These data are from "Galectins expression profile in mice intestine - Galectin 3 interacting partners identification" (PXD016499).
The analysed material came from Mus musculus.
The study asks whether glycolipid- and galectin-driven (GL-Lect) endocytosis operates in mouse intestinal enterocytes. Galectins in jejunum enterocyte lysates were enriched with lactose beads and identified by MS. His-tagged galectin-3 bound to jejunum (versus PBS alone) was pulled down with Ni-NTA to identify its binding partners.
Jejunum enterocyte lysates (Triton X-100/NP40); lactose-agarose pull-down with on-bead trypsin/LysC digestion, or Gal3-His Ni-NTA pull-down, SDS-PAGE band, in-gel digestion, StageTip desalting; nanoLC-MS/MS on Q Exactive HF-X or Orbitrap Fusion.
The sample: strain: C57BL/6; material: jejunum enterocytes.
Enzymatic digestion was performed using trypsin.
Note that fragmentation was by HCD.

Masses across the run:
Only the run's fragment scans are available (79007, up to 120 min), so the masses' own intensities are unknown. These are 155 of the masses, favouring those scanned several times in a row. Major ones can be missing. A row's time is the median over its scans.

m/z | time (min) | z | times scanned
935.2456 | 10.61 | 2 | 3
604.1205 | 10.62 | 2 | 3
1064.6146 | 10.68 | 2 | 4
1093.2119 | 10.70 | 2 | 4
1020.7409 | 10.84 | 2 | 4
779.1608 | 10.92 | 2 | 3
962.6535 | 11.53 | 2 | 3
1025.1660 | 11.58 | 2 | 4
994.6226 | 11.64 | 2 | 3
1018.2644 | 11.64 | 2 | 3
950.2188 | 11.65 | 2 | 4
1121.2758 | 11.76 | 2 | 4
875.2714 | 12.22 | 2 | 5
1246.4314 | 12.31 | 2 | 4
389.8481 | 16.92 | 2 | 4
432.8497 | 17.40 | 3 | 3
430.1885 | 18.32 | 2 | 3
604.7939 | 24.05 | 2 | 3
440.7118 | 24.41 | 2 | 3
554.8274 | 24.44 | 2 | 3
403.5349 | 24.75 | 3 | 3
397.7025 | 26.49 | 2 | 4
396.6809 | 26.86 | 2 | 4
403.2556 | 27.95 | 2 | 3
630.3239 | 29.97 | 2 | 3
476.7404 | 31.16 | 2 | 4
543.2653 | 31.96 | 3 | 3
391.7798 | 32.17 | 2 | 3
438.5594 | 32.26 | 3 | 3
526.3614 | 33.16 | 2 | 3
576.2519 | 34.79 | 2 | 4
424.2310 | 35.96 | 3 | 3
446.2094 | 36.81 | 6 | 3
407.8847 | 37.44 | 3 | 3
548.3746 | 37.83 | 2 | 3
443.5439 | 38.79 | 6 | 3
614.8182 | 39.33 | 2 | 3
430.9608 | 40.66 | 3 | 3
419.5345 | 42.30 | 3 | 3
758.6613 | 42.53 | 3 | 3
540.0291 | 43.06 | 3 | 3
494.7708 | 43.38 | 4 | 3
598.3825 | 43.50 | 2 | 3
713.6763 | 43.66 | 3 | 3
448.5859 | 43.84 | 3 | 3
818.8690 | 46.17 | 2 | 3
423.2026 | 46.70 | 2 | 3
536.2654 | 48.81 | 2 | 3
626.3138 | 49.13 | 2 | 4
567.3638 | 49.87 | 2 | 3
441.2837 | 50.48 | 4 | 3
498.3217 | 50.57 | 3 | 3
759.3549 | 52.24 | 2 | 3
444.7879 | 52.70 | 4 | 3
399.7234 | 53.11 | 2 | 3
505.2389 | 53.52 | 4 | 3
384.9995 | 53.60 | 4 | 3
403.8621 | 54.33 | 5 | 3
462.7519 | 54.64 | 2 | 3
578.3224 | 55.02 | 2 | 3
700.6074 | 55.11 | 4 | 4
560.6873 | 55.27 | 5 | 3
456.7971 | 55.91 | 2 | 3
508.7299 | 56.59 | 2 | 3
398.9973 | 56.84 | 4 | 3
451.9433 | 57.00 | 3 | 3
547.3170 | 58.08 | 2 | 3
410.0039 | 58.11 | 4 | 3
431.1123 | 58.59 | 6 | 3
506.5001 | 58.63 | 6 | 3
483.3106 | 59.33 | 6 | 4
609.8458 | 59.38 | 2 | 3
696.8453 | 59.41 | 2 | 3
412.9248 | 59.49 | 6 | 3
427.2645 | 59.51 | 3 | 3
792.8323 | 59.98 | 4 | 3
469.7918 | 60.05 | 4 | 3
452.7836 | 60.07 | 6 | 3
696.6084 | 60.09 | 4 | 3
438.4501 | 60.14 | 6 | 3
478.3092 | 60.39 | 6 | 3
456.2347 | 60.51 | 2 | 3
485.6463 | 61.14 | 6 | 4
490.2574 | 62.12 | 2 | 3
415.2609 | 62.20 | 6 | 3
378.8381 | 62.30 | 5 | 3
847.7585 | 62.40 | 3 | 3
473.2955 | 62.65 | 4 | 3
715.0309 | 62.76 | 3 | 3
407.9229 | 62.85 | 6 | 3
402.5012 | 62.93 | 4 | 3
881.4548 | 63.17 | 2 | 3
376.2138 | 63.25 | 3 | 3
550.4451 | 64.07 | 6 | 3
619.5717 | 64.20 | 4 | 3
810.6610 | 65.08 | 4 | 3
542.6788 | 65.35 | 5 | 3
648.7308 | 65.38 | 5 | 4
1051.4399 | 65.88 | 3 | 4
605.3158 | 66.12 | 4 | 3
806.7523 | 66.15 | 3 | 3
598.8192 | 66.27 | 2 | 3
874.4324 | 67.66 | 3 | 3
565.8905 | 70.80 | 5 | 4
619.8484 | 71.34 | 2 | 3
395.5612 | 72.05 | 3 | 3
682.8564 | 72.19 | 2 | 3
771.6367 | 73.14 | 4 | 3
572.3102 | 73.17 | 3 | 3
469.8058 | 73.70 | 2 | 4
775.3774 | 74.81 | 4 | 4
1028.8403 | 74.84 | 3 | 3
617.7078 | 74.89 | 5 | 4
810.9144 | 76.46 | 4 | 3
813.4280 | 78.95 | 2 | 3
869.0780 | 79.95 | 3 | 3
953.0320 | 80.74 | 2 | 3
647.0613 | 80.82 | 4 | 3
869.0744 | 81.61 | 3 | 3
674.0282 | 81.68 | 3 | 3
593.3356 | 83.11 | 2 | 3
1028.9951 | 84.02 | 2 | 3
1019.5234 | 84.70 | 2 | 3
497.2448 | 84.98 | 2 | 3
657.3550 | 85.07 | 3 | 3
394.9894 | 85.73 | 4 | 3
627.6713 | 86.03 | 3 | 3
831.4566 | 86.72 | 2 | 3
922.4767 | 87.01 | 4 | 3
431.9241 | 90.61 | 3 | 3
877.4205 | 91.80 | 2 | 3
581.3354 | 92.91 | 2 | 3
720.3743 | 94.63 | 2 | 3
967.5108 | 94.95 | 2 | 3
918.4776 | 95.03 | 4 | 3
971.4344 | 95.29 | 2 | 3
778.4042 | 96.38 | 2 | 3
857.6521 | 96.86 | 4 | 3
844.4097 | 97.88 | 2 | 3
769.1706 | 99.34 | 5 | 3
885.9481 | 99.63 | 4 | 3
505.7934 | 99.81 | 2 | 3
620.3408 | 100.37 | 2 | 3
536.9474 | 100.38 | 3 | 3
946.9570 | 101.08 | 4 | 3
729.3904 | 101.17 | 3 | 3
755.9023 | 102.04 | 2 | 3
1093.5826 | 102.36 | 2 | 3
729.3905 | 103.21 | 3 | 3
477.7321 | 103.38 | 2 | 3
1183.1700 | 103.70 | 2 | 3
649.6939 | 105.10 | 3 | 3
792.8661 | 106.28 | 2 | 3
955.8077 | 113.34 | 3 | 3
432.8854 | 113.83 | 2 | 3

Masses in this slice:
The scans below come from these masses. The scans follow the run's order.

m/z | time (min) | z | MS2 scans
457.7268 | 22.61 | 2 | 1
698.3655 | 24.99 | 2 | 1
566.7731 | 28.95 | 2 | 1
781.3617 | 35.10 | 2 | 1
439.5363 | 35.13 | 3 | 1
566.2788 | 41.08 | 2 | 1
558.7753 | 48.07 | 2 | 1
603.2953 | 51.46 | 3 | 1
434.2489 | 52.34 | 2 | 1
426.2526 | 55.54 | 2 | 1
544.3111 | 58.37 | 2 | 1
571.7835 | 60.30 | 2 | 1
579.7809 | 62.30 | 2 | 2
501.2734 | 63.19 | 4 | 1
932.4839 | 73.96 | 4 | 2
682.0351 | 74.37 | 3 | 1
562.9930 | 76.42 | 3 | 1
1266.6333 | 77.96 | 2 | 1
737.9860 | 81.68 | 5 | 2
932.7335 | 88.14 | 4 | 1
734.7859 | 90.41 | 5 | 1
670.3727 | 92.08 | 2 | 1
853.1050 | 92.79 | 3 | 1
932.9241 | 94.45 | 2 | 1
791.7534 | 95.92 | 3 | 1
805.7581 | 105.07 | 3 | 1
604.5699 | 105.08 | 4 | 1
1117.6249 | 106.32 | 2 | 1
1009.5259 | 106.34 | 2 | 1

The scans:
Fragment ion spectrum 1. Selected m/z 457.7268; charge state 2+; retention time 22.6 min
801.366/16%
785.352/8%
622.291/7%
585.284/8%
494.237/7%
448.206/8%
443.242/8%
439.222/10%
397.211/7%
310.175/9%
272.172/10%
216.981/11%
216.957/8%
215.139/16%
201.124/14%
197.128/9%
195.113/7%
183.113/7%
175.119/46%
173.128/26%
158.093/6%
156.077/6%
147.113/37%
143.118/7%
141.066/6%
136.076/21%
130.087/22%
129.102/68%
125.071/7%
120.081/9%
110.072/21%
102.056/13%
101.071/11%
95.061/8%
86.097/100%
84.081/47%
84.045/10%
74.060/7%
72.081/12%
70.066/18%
Labelled peaks: 147.113 (y1 +K) | 310.175 (y2 +Y) | 397.211 (y3 +S) | 585.284 (y5 +ST) | 801.366 (y7 +SE) | 201.124 (b2 +LS) | 129.102 (y1-H2O) | 130.087 (y1-NH3) | 183.113 (b2-H2O) | 173.128 (a2) | 74.060 (immonium T) | 84.045 (immonium E-H2O) | 84.081 (immonium K-NH3) | 86.097 (immonium L/I) | 102.056 (immonium E) | 136.076 (immonium Y)
Ranking:
1. LSESTSYK (0.99)

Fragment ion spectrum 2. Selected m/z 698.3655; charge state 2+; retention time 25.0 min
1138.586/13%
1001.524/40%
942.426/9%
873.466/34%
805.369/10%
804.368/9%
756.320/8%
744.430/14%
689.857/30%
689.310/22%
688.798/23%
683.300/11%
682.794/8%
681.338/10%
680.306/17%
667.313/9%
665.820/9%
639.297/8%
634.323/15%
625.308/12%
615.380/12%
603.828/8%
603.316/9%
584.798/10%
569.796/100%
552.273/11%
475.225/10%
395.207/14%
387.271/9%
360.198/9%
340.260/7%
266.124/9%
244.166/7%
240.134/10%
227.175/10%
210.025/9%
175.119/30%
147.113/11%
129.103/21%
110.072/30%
Labelled peaks: 175.119 (y1 +R) | 387.271 (y3 +VL) | 615.380 (y5 +VE) | 744.430 (y6 +E) | 873.466 (y7 +E) | 1001.524 (y8 +Q) | 1138.586 (y9 +H) | 569.796 (y9++) | 634.323 (y10++ +E) | 395.207 (b3 +KEH) | 625.308 (y10-H2O++) | 240.134 (b2-H2O) | 689.857 (prec-NH3++) | 266.124 (int HQ) | 110.072 (immonium H)
Ranking:
1. KEHQEEVEVLR (0.99)

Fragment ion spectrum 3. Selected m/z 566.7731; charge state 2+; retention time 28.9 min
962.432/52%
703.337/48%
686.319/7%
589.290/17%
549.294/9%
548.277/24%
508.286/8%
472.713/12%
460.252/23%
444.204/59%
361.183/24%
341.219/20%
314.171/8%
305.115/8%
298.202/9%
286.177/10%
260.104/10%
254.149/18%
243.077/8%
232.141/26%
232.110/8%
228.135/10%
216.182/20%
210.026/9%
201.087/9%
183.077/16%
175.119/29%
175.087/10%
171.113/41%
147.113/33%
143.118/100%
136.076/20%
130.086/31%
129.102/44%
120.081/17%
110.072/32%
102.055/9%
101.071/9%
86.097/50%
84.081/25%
Labelled peaks: 175.119 (y1 +R) | 232.141 (y2 +G) | 361.183 (y3 +E) | 460.252 (y4 +V) | 589.290 (y5 +E) | 703.337 (y6 +N) | 962.432 (y8 +GW(+15.99)) | 171.113 (b2 +AV) | 228.135 (b3 +G) | 444.204 (y7-H2O++) | 472.713 (y8-H2O++) | 143.118 (a2) | 232.110 (int GW(+15.99)-CO) | 260.104 (int GW(+15.99)) | 102.055 (immonium E)
Ranking:
1. AVGW(+15.99)NEVEGR (0.90)

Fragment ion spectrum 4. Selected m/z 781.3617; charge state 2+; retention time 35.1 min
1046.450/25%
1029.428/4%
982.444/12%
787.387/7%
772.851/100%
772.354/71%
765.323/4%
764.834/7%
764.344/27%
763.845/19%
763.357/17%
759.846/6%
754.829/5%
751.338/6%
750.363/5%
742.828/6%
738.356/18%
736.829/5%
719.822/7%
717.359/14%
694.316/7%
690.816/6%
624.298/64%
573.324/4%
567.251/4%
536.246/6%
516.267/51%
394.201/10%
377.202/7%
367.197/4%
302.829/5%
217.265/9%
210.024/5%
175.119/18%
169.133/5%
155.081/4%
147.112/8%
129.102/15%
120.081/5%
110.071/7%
Labelled peaks: 175.119 (y1 +R) | 516.267 (y4 +HFG) | 787.387 (y6 +RD) | 394.201 (y6++) | 624.298 (y10++) | 1046.450 (b9) | 982.444 (y8-NH3) | 1029.428 (b9-NH3) | 772.354 (prec-H2O++) | 772.851 (prec-NH3++) | 110.071 (immonium H) | 120.081 (immonium F)
Ranking:
1. QADTFPDRDHFGR (0.90)

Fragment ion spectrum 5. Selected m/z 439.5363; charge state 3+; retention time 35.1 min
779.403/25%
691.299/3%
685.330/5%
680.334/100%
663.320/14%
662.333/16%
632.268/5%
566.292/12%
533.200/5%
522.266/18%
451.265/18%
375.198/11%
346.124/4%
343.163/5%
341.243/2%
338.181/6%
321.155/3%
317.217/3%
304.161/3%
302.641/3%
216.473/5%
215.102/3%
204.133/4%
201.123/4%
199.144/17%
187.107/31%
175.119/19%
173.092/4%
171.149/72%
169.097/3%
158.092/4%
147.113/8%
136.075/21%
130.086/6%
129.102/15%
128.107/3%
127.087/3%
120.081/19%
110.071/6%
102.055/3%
Labelled peaks: 175.119 (y1 +R) | 304.161 (y2 +E) | 375.198 (y3 +A) | 522.266 (y4 +F) | 685.330 (y5 +Y) | 533.200 (b4) | 632.268 (b5 +V) | 158.092 (y1-NH3) | 102.055 (immonium E) | 120.081 (immonium F) | 136.075 (immonium Y)
Ranking:
1. C(+57.02)DKEVYFAER (0.99)
Apparently also in the isolation window: VVNDLYR, 2+, precursor 439.74. Ions: 199.144 (b2) | 338.181 (y2) | 451.265 (y3) | 566.292 (y4) | 680.334 (y5) | 779.403 (y6)

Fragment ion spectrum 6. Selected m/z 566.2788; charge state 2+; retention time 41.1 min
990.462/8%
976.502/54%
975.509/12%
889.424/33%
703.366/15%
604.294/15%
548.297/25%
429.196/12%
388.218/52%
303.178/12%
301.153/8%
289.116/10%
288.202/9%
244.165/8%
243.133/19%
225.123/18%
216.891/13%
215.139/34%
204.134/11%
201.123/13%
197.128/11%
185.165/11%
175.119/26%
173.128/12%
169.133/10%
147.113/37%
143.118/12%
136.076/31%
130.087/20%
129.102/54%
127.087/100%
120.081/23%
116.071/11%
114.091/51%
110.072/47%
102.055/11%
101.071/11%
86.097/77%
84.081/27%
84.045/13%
Labelled peaks: 147.113 (y1 +K) | 204.134 (y2 +G) | 388.218 (y4 +PS) | 604.294 (y6 +TD) | 703.366 (y7 +V) | 889.424 (y9 +GE) | 990.462 (y10 +T) | 243.133 (b2 +(+42.01)-VT) | 429.196 (b4 +GE) | 129.102 (y1-H2O) | 130.087 (y1-NH3) | 225.123 (b2-H2O) | 114.091 (a1) | 215.139 (a2) | 84.045 (immonium E-H2O) | 84.081 (immonium K-NH3) | 102.055 (immonium E)
Ranking:
1. (+42.01)-VTGEVTDPSGK (0.90)

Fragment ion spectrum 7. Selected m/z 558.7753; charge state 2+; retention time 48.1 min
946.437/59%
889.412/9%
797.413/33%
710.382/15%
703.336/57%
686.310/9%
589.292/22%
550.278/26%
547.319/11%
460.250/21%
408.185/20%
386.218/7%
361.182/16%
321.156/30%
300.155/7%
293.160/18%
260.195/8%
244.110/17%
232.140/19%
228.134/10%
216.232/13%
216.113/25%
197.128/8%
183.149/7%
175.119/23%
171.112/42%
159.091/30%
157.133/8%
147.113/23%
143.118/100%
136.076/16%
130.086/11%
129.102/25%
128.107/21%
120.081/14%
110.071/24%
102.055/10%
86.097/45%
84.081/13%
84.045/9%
Relative to scan 3, this peptide measures about 16.00 Da lighter. Recurring here: scan 3's b2, b3, y1, y2, y3, y4, y5 and y6. Shifted by that mass: that scan's y8 to 946.437.
Labelled peaks: 175.119 (y1 +R) | 232.140 (y2 +G) | 361.182 (y3 +E) | 460.250 (y4 +V) | 589.292 (y5 +E) | 703.336 (y6 +N) | 889.412 (y7 +W) | 946.437 (y8 +G) | 171.112 (b2 +AV) | 228.134 (b3 +G) | 686.310 (y6-NH3) | 143.118 (a2) | 84.045 (immonium E-H2O) | 102.055 (immonium E) | 159.091 (immonium W)
Ranking:
1. AVGWNEVEGR (0.99)

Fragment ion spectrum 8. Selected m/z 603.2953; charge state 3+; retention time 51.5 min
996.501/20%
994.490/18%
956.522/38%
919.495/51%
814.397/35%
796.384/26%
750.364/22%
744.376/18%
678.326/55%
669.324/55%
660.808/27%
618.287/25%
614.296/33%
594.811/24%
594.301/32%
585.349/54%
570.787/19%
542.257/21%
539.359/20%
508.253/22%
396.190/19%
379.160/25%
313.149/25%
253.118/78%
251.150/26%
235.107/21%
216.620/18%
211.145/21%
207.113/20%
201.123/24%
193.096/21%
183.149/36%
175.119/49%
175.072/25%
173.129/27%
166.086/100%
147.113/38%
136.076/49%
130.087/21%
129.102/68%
Labelled peaks: 166.086 (y1 +F) | 253.118 (y2 +S) | 313.149 (b3 +(+26.02)-QGT) | 542.257 (b5 +TQ) | 614.296 (b12++) | 678.326 (b13++ +Q) | 235.107 (y2-H2O) | 396.190 (b4-H2O) | 669.324 (b13-H2O++)
Ranking:
1. (+26.02)-QGTTQPGHHGLSQISSF (0.40)

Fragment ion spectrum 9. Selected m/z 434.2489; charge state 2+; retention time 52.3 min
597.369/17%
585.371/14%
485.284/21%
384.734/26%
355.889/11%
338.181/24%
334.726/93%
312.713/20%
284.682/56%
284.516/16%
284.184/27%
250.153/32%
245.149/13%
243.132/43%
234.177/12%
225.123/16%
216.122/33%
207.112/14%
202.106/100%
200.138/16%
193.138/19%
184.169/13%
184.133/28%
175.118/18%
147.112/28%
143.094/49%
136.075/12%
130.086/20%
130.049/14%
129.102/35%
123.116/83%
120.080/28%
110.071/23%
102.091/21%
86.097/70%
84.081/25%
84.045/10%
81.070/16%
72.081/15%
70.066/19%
Labelled peaks: -
Ranking: no reliable match

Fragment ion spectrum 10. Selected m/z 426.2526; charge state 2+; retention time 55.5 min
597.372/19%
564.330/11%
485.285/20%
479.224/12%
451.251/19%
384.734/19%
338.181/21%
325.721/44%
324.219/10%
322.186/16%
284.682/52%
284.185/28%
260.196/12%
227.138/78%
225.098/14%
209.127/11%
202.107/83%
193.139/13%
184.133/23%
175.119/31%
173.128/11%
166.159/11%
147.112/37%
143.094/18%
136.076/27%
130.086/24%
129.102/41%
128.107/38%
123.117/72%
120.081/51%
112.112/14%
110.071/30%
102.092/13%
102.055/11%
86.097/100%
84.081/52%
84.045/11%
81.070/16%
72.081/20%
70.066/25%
Labelled peaks: 147.112 (y1 +K) | 260.196 (y2 +L) | 597.372 (y5 +SHI) | 479.224 (b4) | 129.102 (y1-H2O) | 130.086 (y1-NH3) | 227.138 (a2) | 338.181 (int LSH) | 84.081 (immonium K-NH3) | 86.097 (immonium L/I) | 110.071 (immonium H)
Ranking:
1. (+26.02)-DLSHILK (0.70)

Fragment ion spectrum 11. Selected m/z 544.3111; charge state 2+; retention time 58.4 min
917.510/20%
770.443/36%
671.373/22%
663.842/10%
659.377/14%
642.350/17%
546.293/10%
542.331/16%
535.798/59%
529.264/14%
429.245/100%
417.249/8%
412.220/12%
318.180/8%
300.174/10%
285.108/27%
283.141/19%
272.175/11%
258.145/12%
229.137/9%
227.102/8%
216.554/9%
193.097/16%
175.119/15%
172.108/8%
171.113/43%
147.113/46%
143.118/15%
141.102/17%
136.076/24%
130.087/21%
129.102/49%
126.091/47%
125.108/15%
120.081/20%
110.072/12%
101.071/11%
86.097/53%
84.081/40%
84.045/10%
Labelled peaks: 147.113 (y1 +K) | 429.245 (y4 +PGQ) | 542.331 (y5 +I) | 671.373 (y6 +E) | 770.443 (y7 +V) | 917.510 (y8 +F) | 171.113 (b1 +(+42.01)-K) | 318.180 (b2 +F) | 417.249 (b3 +V) | 546.293 (b4 +E) | 659.377 (b5 +I) | 129.102 (y1-H2O) | 130.087 (y1-NH3) | 258.145 (y2-NH3) | 412.220 (y4-NH3) | 300.174 (b2-H2O) | 529.264 (b4-NH3) | 642.350 (b5-NH3) | 143.118 (a1) | 535.798 (prec-NH3++) | 283.141 (int PGQ) | 84.045 (immonium E-H2O) | 84.081 (immonium K-NH3) | 86.097 (immonium L/I) | 101.071 (immonium Q) | 120.081 (immonium F)
Ranking:
1. (+42.01)-KFVEIPGQK (0.90)

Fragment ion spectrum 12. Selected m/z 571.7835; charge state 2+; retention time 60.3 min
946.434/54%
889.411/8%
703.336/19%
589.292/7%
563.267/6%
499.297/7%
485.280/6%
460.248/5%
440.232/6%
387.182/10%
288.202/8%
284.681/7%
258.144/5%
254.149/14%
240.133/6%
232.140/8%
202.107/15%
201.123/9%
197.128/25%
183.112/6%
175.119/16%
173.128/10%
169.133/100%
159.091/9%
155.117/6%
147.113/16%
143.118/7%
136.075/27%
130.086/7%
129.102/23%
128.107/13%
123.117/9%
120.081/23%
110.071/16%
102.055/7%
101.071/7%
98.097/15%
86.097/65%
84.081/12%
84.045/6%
Against scan 7, the neutral mass is about 26.02 Da heavier. Shared peaks include that scan's y1, y2, y4, y5, y6, y7 and y8. Moved by the same mass: scan 7's b2 to 197.128, b3 to 254.149.
Labelled peaks: 175.119 (y1 +R) | 232.140 (y2 +G) | 460.248 (y4 +VE) | 589.292 (y5 +E) | 703.336 (y6 +N) | 889.411 (y7 +W) | 946.434 (y8 +G) | 197.128 (b2 +(+26.02)-AV) | 254.149 (b3 +G) | 440.232 (b4 +W) | 169.133 (a2) | 563.267 (prec-NH3++) | 84.045 (immonium E-H2O) | 102.055 (immonium E) | 159.091 (immonium W)
Ranking:
1. (+26.02)-AVGWNEVEGR (0.80)

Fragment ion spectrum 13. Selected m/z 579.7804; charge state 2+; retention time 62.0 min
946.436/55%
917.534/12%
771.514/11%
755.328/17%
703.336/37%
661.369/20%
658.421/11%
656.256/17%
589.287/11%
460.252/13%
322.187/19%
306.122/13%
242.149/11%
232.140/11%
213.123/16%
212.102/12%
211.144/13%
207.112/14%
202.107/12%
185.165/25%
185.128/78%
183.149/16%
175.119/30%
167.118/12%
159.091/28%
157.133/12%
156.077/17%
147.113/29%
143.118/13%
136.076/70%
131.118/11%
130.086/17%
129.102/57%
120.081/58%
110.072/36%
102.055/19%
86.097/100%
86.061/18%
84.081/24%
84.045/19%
Relative to scan 7, the neutral mass is about 42.01 Da heavier. Shared peaks include that scan's y1, y2, y4, y6 and y8. Moved by the same mass: that scan's b2 to 213.123.
Labelled peaks: 175.119 (y1 +R) | 232.140 (y2 +G) | 460.252 (y4 +VE) | 703.336 (y6 +NE) | 946.436 (y8 +GW) | 213.123 (b2 +(+42.01)-AV) | 86.061 (a1) | 185.128 (a2) | 242.149 (a3) | 84.045 (immonium E-H2O) | 102.055 (immonium E) | 159.091 (immonium W)
Ranking:
1. (+42.01)-AVGWNEVEGR (0.75)

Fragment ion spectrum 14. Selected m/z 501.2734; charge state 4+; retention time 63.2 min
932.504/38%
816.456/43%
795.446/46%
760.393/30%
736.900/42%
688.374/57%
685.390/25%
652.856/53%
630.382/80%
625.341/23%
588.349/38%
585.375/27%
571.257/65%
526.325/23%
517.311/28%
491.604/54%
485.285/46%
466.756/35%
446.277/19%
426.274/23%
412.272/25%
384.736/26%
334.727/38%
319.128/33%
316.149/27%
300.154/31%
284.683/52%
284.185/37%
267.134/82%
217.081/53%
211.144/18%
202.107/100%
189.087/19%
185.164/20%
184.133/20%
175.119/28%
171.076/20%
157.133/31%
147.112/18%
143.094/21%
Labelled peaks: 175.119 (y1 +R) | 625.341 (y5) | 795.446 (y7 +GL) | 932.504 (y8 +H) | 466.756 (y8++) | 652.856 (y12++) | 688.374 (y13++ +A) | 736.900 (y14++ +P) | 491.604 (y14+++) | 217.081 (b2 +TD) | 316.149 (b3 +V) | 189.087 (a2)
Ranking:
1. TDVLTPAGTTIHGLHALER (0.99)

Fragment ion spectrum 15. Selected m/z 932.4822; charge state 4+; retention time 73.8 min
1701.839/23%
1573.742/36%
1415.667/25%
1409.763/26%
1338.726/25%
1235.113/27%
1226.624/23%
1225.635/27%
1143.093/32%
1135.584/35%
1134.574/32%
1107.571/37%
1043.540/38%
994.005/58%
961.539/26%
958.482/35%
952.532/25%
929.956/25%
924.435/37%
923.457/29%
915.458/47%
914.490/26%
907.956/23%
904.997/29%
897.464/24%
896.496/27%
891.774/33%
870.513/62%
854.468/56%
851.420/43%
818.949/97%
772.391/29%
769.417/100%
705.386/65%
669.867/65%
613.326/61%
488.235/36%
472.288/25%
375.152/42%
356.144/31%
Labelled peaks: 472.288 (b4) | 870.513 (b8) | 1225.635 (b11 +PEE) | 613.326 (b11++) | 1338.726 (b12 +I) | 669.867 (b12++) | 1409.763 (b13 +A) | 705.386 (b13++) | 769.417 (b14++ +Q) | 818.949 (b15++ +V) | 854.468 (b16++ +A) | 904.997 (b17++ +T) | 961.539 (b18++ +I) | 952.532 (b18-H2O++) | 356.144 (int PEE)
Ranking:
1. KQSKPVTTPEEIAQVATISANGDKDIGNIISDAM(+57.02)K (0.10)
2. KQSKPVTTPEEIAQVATISANGDKDIGNIISD(+57.02)AMK (0.10)
3. KQSKPVTTPEEIAQVATISANGDKD(+57.02)IGNIISDAMK (0.10)
4. KQSKPVTTPEEIAQVATISANGD(+57.02)KDIGNIISDAMK (0.05)

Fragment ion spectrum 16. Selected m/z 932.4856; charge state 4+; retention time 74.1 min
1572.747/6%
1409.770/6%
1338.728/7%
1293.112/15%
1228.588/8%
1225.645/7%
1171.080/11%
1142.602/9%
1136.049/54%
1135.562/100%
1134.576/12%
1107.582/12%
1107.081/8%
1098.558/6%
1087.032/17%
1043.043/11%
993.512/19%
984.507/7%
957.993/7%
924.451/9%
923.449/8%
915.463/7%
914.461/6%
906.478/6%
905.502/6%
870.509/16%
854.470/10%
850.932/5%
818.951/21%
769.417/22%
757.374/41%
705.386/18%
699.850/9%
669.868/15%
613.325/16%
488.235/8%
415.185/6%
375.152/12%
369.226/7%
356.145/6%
Labelled peaks: 870.509 (b8) | 1225.645 (b11 +PEE) | 613.325 (b11++) | 1338.728 (b12 +I) | 669.868 (b12++) | 1409.770 (b13 +A) | 705.386 (b13++) | 769.417 (b14++ +Q) | 818.951 (b15++ +V) | 854.470 (b16++ +A) | 356.145 (int PEE)
Ranking:
1. KQSKPVTTPEEIAQVATISANGDKDIGNIISDAM(+57.02)K (0.10)
2. KQSKPVTTPEEIAQVATISANGDKDIGNIISD(+57.02)AMK (0.10)
3. KQSKPVTTPEEIAQVATISANGDKD(+57.02)IGNIISDAMK (0.10)
4. KQSKPVTTPEEIAQVATISANGD(+57.02)KDIGNIISDAMK (0.05)

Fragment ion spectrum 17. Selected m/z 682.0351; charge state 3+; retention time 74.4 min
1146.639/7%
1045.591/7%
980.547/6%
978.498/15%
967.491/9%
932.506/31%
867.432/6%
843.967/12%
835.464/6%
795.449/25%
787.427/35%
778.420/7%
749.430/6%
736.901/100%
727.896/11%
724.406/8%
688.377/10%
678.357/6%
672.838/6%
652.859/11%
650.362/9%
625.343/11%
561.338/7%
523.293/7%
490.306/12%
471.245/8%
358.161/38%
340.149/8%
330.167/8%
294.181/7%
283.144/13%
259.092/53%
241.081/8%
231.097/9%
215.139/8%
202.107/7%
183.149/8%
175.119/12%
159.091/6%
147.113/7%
Against scan 14, the neutral mass is about 42.02 Da heavier. Recurring here: that scan's y1, y5, y7, y8, y12++, y13++ and y14++. Moved by the same mass: scan 14's b2 to 259.092, b3 to 358.161.
Labelled peaks: 175.119 (y1 +R) | 625.343 (y5) | 795.449 (y7 +GL) | 932.506 (y8 +H) | 1045.591 (y9 +I) | 1146.639 (y10 +T) | 652.859 (y12++ +GT) | 688.377 (y13++ +A) | 736.901 (y14++ +P) | 787.427 (y15++ +T) | 843.967 (y16++ +L) | 259.092 (b2 +(+42.01)-TD) | 358.161 (b3 +V) | 471.245 (b4 +L) | 778.420 (y7-NH3) | 727.896 (y14-H2O++) | 241.081 (b2-H2O) | 340.149 (b3-H2O) | 231.097 (a2) | 330.167 (a3) | 215.139 (int LT)
Ranking:
1. (+42.01)-TDVLTPAGTTIHGLHALER (0.85)

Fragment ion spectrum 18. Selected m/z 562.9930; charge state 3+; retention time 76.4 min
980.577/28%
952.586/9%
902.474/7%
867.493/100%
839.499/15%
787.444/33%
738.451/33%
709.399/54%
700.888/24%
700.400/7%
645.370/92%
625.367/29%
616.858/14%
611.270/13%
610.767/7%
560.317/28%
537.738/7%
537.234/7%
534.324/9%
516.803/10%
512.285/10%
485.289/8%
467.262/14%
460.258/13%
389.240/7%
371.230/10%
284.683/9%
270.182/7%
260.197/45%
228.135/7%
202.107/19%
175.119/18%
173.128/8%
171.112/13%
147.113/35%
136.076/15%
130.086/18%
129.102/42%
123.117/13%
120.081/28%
Labelled peaks: 175.119 (y1 +R) | 460.258 (y8++) | 516.803 (y9++ +I) | 560.317 (y10++ +S) | 616.858 (y11++ +L) | 645.370 (y12++ +G) | 709.399 (y13++ +Q) | 787.444 (y15++ +GV) | 171.112 (b2 +LG) | 270.182 (b3 +V) | 700.400 (y13-H2O++) | 700.888 (y13-NH3++) | 371.230 (int GLSI) | 136.076 (immonium Y)
Ranking:
1. LGVQGLSISGYLRPAR (0.99)

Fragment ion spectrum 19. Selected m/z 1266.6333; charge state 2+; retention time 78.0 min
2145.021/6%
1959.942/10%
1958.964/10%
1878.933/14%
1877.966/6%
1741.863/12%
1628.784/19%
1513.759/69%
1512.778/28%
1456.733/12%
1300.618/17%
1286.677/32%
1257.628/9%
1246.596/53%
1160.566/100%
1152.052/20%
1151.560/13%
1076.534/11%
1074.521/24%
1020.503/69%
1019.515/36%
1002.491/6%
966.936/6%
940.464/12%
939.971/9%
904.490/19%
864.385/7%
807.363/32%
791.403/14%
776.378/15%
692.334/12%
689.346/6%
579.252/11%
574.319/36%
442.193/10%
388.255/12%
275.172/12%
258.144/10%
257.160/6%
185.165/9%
Labelled peaks: 275.172 (y2 +QK) | 388.255 (y3 +I) | 574.319 (y5 +GE) | 689.346 (y6 +N(+0.98)) | 776.378 (y7 +S) | 1020.503 (y9 +PF) | 1246.596 (y11 +PE) | 1456.733 (y13 +PL) | 1513.759 (y14 +G) | 1628.784 (y15 +D) | 1741.863 (y16 +L) | 1878.933 (y17 +H) | 939.971 (y17++) | 1160.566 (y21++) | 791.403 (b7) | 904.490 (b8 +L) | 1019.515 (b9 +D) | 1076.534 (b10 +G) | 1286.677 (b12 +PL) | 1512.778 (b14 +PE) | 1958.964 (b18) | 2145.021 (b20 +GE) | 257.160 (y2-H2O) | 258.144 (y2-NH3) | 1151.560 (y21-H2O++) | 1152.052 (y21-NH3++) | 1002.491 (b9-NH3) | 185.165 (a2) | 1257.628 (prec-H2O++) | 442.193 (int PSQE) | 579.252 (int PSQEH) | 692.334 (int PSQEHL)
Ranking:
1. VIPSQEHLDGPLPEPFSN(+0.98)GEIQK (0.99)

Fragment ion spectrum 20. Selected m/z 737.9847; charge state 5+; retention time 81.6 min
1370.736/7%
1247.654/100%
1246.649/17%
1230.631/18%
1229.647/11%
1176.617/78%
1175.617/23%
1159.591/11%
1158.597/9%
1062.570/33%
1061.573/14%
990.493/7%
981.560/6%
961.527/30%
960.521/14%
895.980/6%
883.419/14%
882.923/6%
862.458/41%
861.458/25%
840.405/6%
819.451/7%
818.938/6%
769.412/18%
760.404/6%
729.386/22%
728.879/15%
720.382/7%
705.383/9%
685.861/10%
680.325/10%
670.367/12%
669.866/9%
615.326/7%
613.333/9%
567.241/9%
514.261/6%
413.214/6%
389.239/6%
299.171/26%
Labelled peaks: 567.241 (y5) | 680.325 (y6 +I) | 882.923 (y17++) | 669.866 (b12++) | 705.383 (b13++ +A) | 769.412 (b14++ +Q) | 818.938 (b15++ +V) | 961.527 (b18++ +ATI) | 670.367 (b19+++ +S) | 1247.654 (b24++) | 760.404 (b14-H2O++) | 895.980 (b17-H2O++)
Ranking:
1. KQSKPVTTPEEIAQVATISANGDKDIGNIISDAM(+15.99)K (0.90)
Apparently also in the isolation window: NLANTVTEEILEK, 2+, precursor 737.39. Ions: 299.171 (b3) | 389.239 (y3) | 413.214 (b4) | 514.261 (b5) | 613.333 (b6) | 861.458 (y7) | 960.521 (y8) | 1061.573 (y9) | 1175.617 (y10) | 1246.649 (y11)

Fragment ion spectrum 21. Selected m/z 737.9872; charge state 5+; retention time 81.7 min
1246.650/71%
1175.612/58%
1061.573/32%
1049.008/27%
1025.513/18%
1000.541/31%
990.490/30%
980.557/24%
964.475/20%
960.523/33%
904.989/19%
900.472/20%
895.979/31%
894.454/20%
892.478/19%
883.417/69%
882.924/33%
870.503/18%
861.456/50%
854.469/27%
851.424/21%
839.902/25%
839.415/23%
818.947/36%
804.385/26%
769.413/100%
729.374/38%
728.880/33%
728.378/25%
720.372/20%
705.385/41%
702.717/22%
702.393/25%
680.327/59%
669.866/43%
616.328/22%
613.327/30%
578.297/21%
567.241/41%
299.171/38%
Same precursor as scan 20 and at about the same time. Recurring here: that scan's b12++, b13++, b14++, b15++, y5, y6 and y17++.
Labelled peaks: 567.241 (y5) | 680.327 (y6 +I) | 964.475 (y9 +GNI) | 839.415 (y16++) | 882.924 (y17++ +S) | 1025.513 (y20++ +ATI) | 870.503 (b8) | 613.327 (b11++ +PEE) | 669.866 (b12++ +I) | 705.385 (b13++ +A) | 769.413 (b14++ +Q) | 818.947 (b15++ +V) | 854.469 (b16++ +A) | 904.989 (b17++ +T) | 616.328 (y6-CH4SO) | 900.472 (y9-CH4SO) | 895.979 (b17-H2O++)
Ranking:
1. KQSKPVTTPEEIAQVATISANGDKDIGNIISDAM(+15.99)K (0.90)
Apparently also in the isolation window: NLANTVTEEILEK, 2+, precursor 737.39. Ions: 299.171 (b3) | 861.456 (y7) | 960.523 (y8) | 1061.573 (y9) | 1175.612 (y10) | 1246.650 (y11)

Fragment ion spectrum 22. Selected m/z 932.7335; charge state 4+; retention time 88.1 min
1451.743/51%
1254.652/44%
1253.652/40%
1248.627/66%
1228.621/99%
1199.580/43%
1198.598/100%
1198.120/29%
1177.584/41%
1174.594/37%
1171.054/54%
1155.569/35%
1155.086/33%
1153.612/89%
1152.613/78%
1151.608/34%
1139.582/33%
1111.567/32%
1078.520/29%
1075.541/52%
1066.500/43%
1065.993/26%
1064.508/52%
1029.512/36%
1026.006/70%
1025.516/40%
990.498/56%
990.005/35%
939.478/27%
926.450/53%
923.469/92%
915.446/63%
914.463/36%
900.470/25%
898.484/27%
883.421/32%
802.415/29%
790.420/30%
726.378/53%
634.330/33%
Labelled peaks: -
Ranking: not identified

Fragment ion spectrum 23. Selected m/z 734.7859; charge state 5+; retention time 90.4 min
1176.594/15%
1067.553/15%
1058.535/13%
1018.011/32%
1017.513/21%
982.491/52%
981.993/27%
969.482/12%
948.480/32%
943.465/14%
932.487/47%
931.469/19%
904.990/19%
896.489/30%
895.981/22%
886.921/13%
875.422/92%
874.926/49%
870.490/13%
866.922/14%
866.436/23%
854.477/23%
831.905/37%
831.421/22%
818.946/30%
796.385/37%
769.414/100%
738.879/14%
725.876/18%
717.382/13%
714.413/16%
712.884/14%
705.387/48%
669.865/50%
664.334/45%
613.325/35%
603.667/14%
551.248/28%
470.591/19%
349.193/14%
Relative to scan 20, this peptide measures about 15.99 Da lighter. Recurring here: that scan's b12++, b13++, b14++ and b15++. Moved by the same mass, divided by the ion's charge: that scan's y5 to 551.248, y6 to 664.334, y17++ to 874.926.
Labelled peaks: 349.193 (y3 +AMK) | 551.248 (y5 +SD) | 664.334 (y6 +I) | 948.480 (y9 +GNI) | 1176.594 (y11 +DI) | 738.879 (y14++ +GDK) | 831.421 (y16++ +AN) | 874.926 (y17++ +S) | 931.469 (y18++ +I) | 981.993 (y19++ +T) | 1017.513 (y20++ +A) | 613.325 (b11++) | 669.865 (b12++ +I) | 705.387 (b13++ +A) | 470.591 (b13+++) | 769.414 (b14++ +Q) | 818.946 (b15++ +V) | 854.477 (b16++ +A) | 904.990 (b17++ +T) | 603.667 (b17+++) | 1058.535 (y21-NH3++) | 895.981 (b17-H2O++) | 896.489 (b17-NH3++) | 875.422 (y17++ 13C) | 982.491 (y19++ 13C) | 1018.011 (y20++ 13C)
Ranking:
1. KQSKPVTTPEEIAQVATISANGDKDIGNIISDAMK (0.90)

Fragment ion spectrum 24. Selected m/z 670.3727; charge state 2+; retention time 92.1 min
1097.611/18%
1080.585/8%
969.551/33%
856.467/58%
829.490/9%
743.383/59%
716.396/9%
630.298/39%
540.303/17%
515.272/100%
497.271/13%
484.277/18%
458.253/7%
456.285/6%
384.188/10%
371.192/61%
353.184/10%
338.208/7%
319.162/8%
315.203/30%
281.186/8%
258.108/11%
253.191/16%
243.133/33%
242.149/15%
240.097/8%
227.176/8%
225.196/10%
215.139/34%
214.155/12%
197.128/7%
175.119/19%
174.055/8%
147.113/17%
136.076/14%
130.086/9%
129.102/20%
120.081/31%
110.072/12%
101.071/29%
Labelled peaks: 175.119 (y1 +R) | 458.253 (y3 +PW) | 515.272 (y4 +G) | 630.298 (y5 +D) | 743.383 (y6 +L) | 856.467 (y7 +L) | 969.551 (y8 +L) | 1097.611 (y9 +Q) | 243.133 (b2 +LE) | 371.192 (b3 +Q) | 484.277 (b4 +L) | 1080.585 (y9-NH3) | 540.303 (y9-H2O++) | 353.184 (b3-H2O) | 215.139 (a2) | 456.285 (a4) | 214.155 (int QL-CO) | 227.176 (int LL) | 240.097 (int EQ-H2O) | 242.149 (int QL) | 258.108 (int EQ) | 101.071 (immonium Q)
Ranking:
1. LEQLLLDGPWR (0.99)

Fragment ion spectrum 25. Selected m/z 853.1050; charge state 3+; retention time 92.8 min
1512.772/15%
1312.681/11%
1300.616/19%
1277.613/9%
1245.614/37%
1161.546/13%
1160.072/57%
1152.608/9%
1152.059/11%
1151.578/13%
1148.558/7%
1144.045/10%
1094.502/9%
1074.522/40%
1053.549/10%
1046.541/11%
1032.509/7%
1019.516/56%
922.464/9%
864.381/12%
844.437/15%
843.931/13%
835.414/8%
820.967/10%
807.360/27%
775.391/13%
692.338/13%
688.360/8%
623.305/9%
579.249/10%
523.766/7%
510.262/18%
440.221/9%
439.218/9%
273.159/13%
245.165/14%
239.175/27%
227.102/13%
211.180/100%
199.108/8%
Labelled peaks: 688.360 (y6) | 775.391 (y7 +S) | 922.464 (y8 +F) | 1019.516 (y9 +P) | 510.262 (y9++) | 1148.558 (y10 +E) | 1245.614 (y11 +P) | 623.305 (y11++) | 1512.772 (y14 +GPL) | 1160.072 (y21++) | 239.175 (b2 +(+26.02)-VI) | 1312.681 (b12) | 211.180 (a2) | 199.108 (int PE-CO) | 227.102 (int PE) | 579.249 (int PSQEH) | 692.338 (int PSQEHL)
Ranking:
1. (+26.02)-VIPSQEHLDGPLPEPFSNGEIQK (0.35)

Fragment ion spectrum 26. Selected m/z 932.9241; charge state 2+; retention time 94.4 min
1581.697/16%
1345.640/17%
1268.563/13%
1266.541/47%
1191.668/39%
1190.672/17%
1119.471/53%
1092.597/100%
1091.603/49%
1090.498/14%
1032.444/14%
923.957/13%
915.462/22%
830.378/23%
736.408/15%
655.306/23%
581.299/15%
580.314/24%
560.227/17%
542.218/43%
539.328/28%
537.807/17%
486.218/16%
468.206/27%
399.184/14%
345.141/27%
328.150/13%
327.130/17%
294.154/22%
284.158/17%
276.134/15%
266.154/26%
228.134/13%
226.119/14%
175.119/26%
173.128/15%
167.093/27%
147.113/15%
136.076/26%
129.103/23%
Labelled peaks: 175.119 (y1 +R) | 830.378 (y7) | 1032.444 (y9 +SD) | 1119.471 (y10 +S) | 1266.541 (y11 +F) | 1581.697 (y14 +DSL) | 284.158 (b2 +(+42.01)-LQ) | 399.184 (b3 +D) | 486.218 (b4 +S) | 266.154 (b2-H2O) | 468.206 (b4-H2O) | 581.299 (b5-H2O) | 136.076 (immonium Y)
Ranking:
1. (+42.01)-LQDSLFSSDSGFSNYR (0.85)

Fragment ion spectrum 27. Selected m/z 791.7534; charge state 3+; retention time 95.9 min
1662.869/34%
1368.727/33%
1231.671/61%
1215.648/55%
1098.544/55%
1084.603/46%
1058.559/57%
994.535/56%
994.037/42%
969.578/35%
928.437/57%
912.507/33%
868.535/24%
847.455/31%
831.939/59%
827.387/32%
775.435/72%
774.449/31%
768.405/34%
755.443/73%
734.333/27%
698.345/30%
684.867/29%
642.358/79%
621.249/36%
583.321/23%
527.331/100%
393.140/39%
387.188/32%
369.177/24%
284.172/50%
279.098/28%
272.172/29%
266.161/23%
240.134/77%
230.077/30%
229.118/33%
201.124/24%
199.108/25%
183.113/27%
Labelled peaks: 272.172 (y2 +PR) | 527.331 (y5 +GVV) | 642.358 (y6 +D) | 755.443 (y7 +L) | 969.578 (y9 +TL) | 1084.603 (y10 +D) | 1231.671 (y11 +F) | 1368.727 (y12 +H) | 684.867 (y12++) | 912.507 (y16++) | 994.037 (y17++ +Y) | 1058.559 (y18++ +E) | 387.188 (b3 +EKE) | 847.455 (y15-NH3++) | 240.134 (b2-H2O) | 369.177 (b3-H2O) | 994.535 (y17++ 13C)
Ranking:
1. EKEYLQTLHFDTLLDGVVPR (0.99)
Apparently also in the isolation window: LDYDNIPTVVFSHPPIGTVGLTEDEAVHK, 4+, precursor 791.66. Ions: 229.118 (b2) | 284.172 (y2) | 583.321 (y5) | 621.249 (b5) | 698.345 (y6) | 734.333 (b6) | 827.387 (y7) | 928.437 (y8) | 1098.544 (y10) | 1662.869 (y16)

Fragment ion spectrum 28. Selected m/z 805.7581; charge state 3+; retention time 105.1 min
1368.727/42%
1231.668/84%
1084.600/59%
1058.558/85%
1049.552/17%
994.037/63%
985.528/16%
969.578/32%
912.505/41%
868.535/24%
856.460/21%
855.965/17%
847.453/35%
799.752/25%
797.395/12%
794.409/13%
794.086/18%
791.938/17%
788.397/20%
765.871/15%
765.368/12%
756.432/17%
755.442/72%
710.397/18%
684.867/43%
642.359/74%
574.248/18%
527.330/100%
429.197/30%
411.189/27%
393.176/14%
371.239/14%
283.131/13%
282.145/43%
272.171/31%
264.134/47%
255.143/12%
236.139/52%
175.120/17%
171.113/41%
Against scan 27, the neutral mass is about 42.01 Da heavier. Recurring here: scan 27's y9, y10, y11, y12, y12++, y16++, y17++ and y18++. Moved by the same mass: scan 27's b3 to 429.197.
Labelled peaks: 175.120 (y1 +R) | 272.171 (y2 +P) | 371.239 (y3 +V) | 527.330 (y5 +GV) | 642.359 (y6 +D) | 755.442 (y7 +L) | 969.578 (y9 +TL) | 1084.600 (y10 +D) | 1231.668 (y11 +F) | 1368.727 (y12 +H) | 684.867 (y12++) | 791.938 (y14++ +TL) | 855.965 (y15++ +Q) | 912.505 (y16++ +L) | 994.037 (y17++ +Y) | 1058.558 (y18++ +E) | 429.197 (b3 +(+42.01)-EKE) | 255.143 (y2-NH3) | 847.453 (y15-NH3++) | 985.528 (y17-NH3++) | 1049.552 (y18-H2O++) | 282.145 (b2-H2O) | 283.131 (b2-NH3) | 411.189 (b3-H2O) | 574.248 (b4-H2O) | 765.368 (b12-H2O++) | 799.752 (prec-H2O+++) | 765.871 (b12-H2O++ 13C) | 856.460 (y15++ 13C)
Ranking:
1. (+42.01)-EKEYLQTLHFDTLLDGVVPR (0.65)
2. EK(+42.01)EYLQTLHFDTLLDGVVPR (0.15)

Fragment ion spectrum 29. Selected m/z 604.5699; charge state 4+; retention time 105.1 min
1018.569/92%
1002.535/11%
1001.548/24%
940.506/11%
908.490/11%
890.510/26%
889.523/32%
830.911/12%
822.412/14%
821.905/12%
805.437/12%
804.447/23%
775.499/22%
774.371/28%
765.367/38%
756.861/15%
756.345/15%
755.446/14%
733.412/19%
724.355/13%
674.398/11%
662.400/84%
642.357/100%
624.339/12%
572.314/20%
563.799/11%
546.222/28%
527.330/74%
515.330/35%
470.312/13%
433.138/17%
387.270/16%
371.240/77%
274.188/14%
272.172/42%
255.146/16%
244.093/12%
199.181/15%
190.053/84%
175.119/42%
Labelled peaks: -
Ranking: no peptide assigned

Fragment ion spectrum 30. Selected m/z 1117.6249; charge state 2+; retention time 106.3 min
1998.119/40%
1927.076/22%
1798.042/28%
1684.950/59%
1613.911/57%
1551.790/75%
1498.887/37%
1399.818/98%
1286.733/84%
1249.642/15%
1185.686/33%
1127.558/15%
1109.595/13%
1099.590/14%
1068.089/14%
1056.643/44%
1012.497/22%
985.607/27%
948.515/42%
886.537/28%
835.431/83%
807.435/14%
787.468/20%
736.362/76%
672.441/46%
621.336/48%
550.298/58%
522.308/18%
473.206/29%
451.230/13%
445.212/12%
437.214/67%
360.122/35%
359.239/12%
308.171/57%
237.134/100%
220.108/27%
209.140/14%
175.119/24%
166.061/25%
Labelled peaks: 175.119 (y1 +R) | 359.239 (y3 +AI) | 672.441 (y6 +SIL) | 787.468 (y7 +D) | 886.537 (y8 +V) | 985.607 (y9 +V) | 1056.643 (y10 +A) | 1185.686 (y11 +E) | 1286.733 (y12 +T) | 1399.818 (y13 +L) | 1498.887 (y14 +V) | 1613.911 (y15 +D) | 1684.950 (y16 +A) | 1798.042 (y17 +L) | 1927.076 (y18 +E) | 1998.119 (y19 +A) | 1068.089 (y20++ +H) | 237.134 (b2 +VH) | 308.171 (b3 +A) | 437.214 (b4 +E) | 550.298 (b5 +L) | 621.336 (b6 +A) | 736.362 (b7 +D) | 835.431 (b8 +V) | 948.515 (b9 +L) | 1249.642 (b12 +TEA) | 209.140 (a2) | 522.308 (a5) | 807.435 (a8) | 451.230 (int HAEL)
Ranking:
1. VHAELADVLTEAVVDSILAIR (0.99)

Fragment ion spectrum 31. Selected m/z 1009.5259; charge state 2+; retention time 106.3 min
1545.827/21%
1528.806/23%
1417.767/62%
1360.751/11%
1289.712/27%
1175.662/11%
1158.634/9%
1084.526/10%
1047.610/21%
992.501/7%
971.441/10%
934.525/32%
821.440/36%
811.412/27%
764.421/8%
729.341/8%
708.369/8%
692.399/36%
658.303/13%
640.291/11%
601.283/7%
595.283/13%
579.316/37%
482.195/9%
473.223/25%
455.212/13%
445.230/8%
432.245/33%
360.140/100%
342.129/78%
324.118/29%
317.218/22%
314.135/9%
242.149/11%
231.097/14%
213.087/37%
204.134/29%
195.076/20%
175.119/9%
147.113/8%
Labelled peaks: 147.113 (y1 +K) | 204.134 (y2 +G) | 317.218 (y3 +L) | 432.245 (y4 +D) | 579.316 (y5 +F) | 692.399 (y6 +L) | 821.440 (y7 +E) | 934.525 (y8 +L) | 1047.610 (y9 +L) | 1175.662 (y10 +Q) | 1289.712 (y11 +N) | 1360.751 (y12 +A) | 1417.767 (y13 +G) | 1545.827 (y14 +Q) | 231.097 (b2 +(+42.01)-TS) | 360.140 (b3 +E) | 473.223 (b4 +I) | 601.283 (b5 +Q) | 658.303 (b6 +G) | 729.341 (b7 +A) | 971.441 (b9 +NQ) | 1084.526 (b10 +L) | 1158.634 (y10-NH3) | 1528.806 (y14-NH3) | 213.087 (b2-H2O) | 342.129 (b3-H2O) | 455.212 (b4-H2O) | 640.291 (b6-H2O) | 445.230 (a4) | 242.149 (int IQ)
Ranking:
1. (+42.01)-TSEIQGANQLLELFDLGK (0.85)

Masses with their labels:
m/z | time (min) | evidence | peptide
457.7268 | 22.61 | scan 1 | LSESTSYK
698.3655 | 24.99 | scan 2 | KEHQEEVEVLR
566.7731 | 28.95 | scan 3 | AVGW(+15.99)NEVEGR
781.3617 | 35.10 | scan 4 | QADTFPDRDHFGR
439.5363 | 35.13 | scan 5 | C(+57.02)DKEVYFAER
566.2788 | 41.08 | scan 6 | (+42.01)-VTGEVTDPSGK
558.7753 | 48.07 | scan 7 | AVGWNEVEGR
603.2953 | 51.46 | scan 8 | (+26.02)-QGTTQPGHHGLSQISSF (only a guess)
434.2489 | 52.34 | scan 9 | no label
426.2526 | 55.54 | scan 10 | (+26.02)-DLSHILK (uncertain)
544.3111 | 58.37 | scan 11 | (+42.01)-KFVEIPGQK
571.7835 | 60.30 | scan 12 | (+26.02)-AVGWNEVEGR (uncertain)
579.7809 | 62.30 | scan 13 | (+42.01)-AVGWNEVEGR (uncertain)
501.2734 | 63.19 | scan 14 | TDVLTPAGTTIHGLHALER
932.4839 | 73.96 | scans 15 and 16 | KQSKPVTTPEEIAQVATISANGDKDIGNIISDAM(+57.02)K (only a guess)
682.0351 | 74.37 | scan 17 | (+42.01)-TDVLTPAGTTIHGLHALER
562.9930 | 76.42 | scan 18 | LGVQGLSISGYLRPAR
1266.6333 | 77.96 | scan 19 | VIPSQEHLDGPLPEPFSN(+0.98)GEIQK
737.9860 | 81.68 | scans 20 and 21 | KQSKPVTTPEEIAQVATISANGDKDIGNIISDAM(+15.99)K
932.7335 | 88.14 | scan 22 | no label
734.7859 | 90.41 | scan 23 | KQSKPVTTPEEIAQVATISANGDKDIGNIISDAMK
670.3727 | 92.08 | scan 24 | LEQLLLDGPWR
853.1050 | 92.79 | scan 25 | (+26.02)-VIPSQEHLDGPLPEPFSNGEIQK (only a guess)
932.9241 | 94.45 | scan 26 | (+42.01)-LQDSLFSSDSGFSNYR
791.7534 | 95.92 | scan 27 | EKEYLQTLHFDTLLDGVVPR
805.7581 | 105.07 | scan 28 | (+42.01)-EKEYLQTLHFDTLLDGVVPR (uncertain)
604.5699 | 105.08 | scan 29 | no label
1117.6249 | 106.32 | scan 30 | VHAELADVLTEAVVDSILAIR
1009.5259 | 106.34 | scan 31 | (+42.01)-TSEIQGANQLLELFDLGK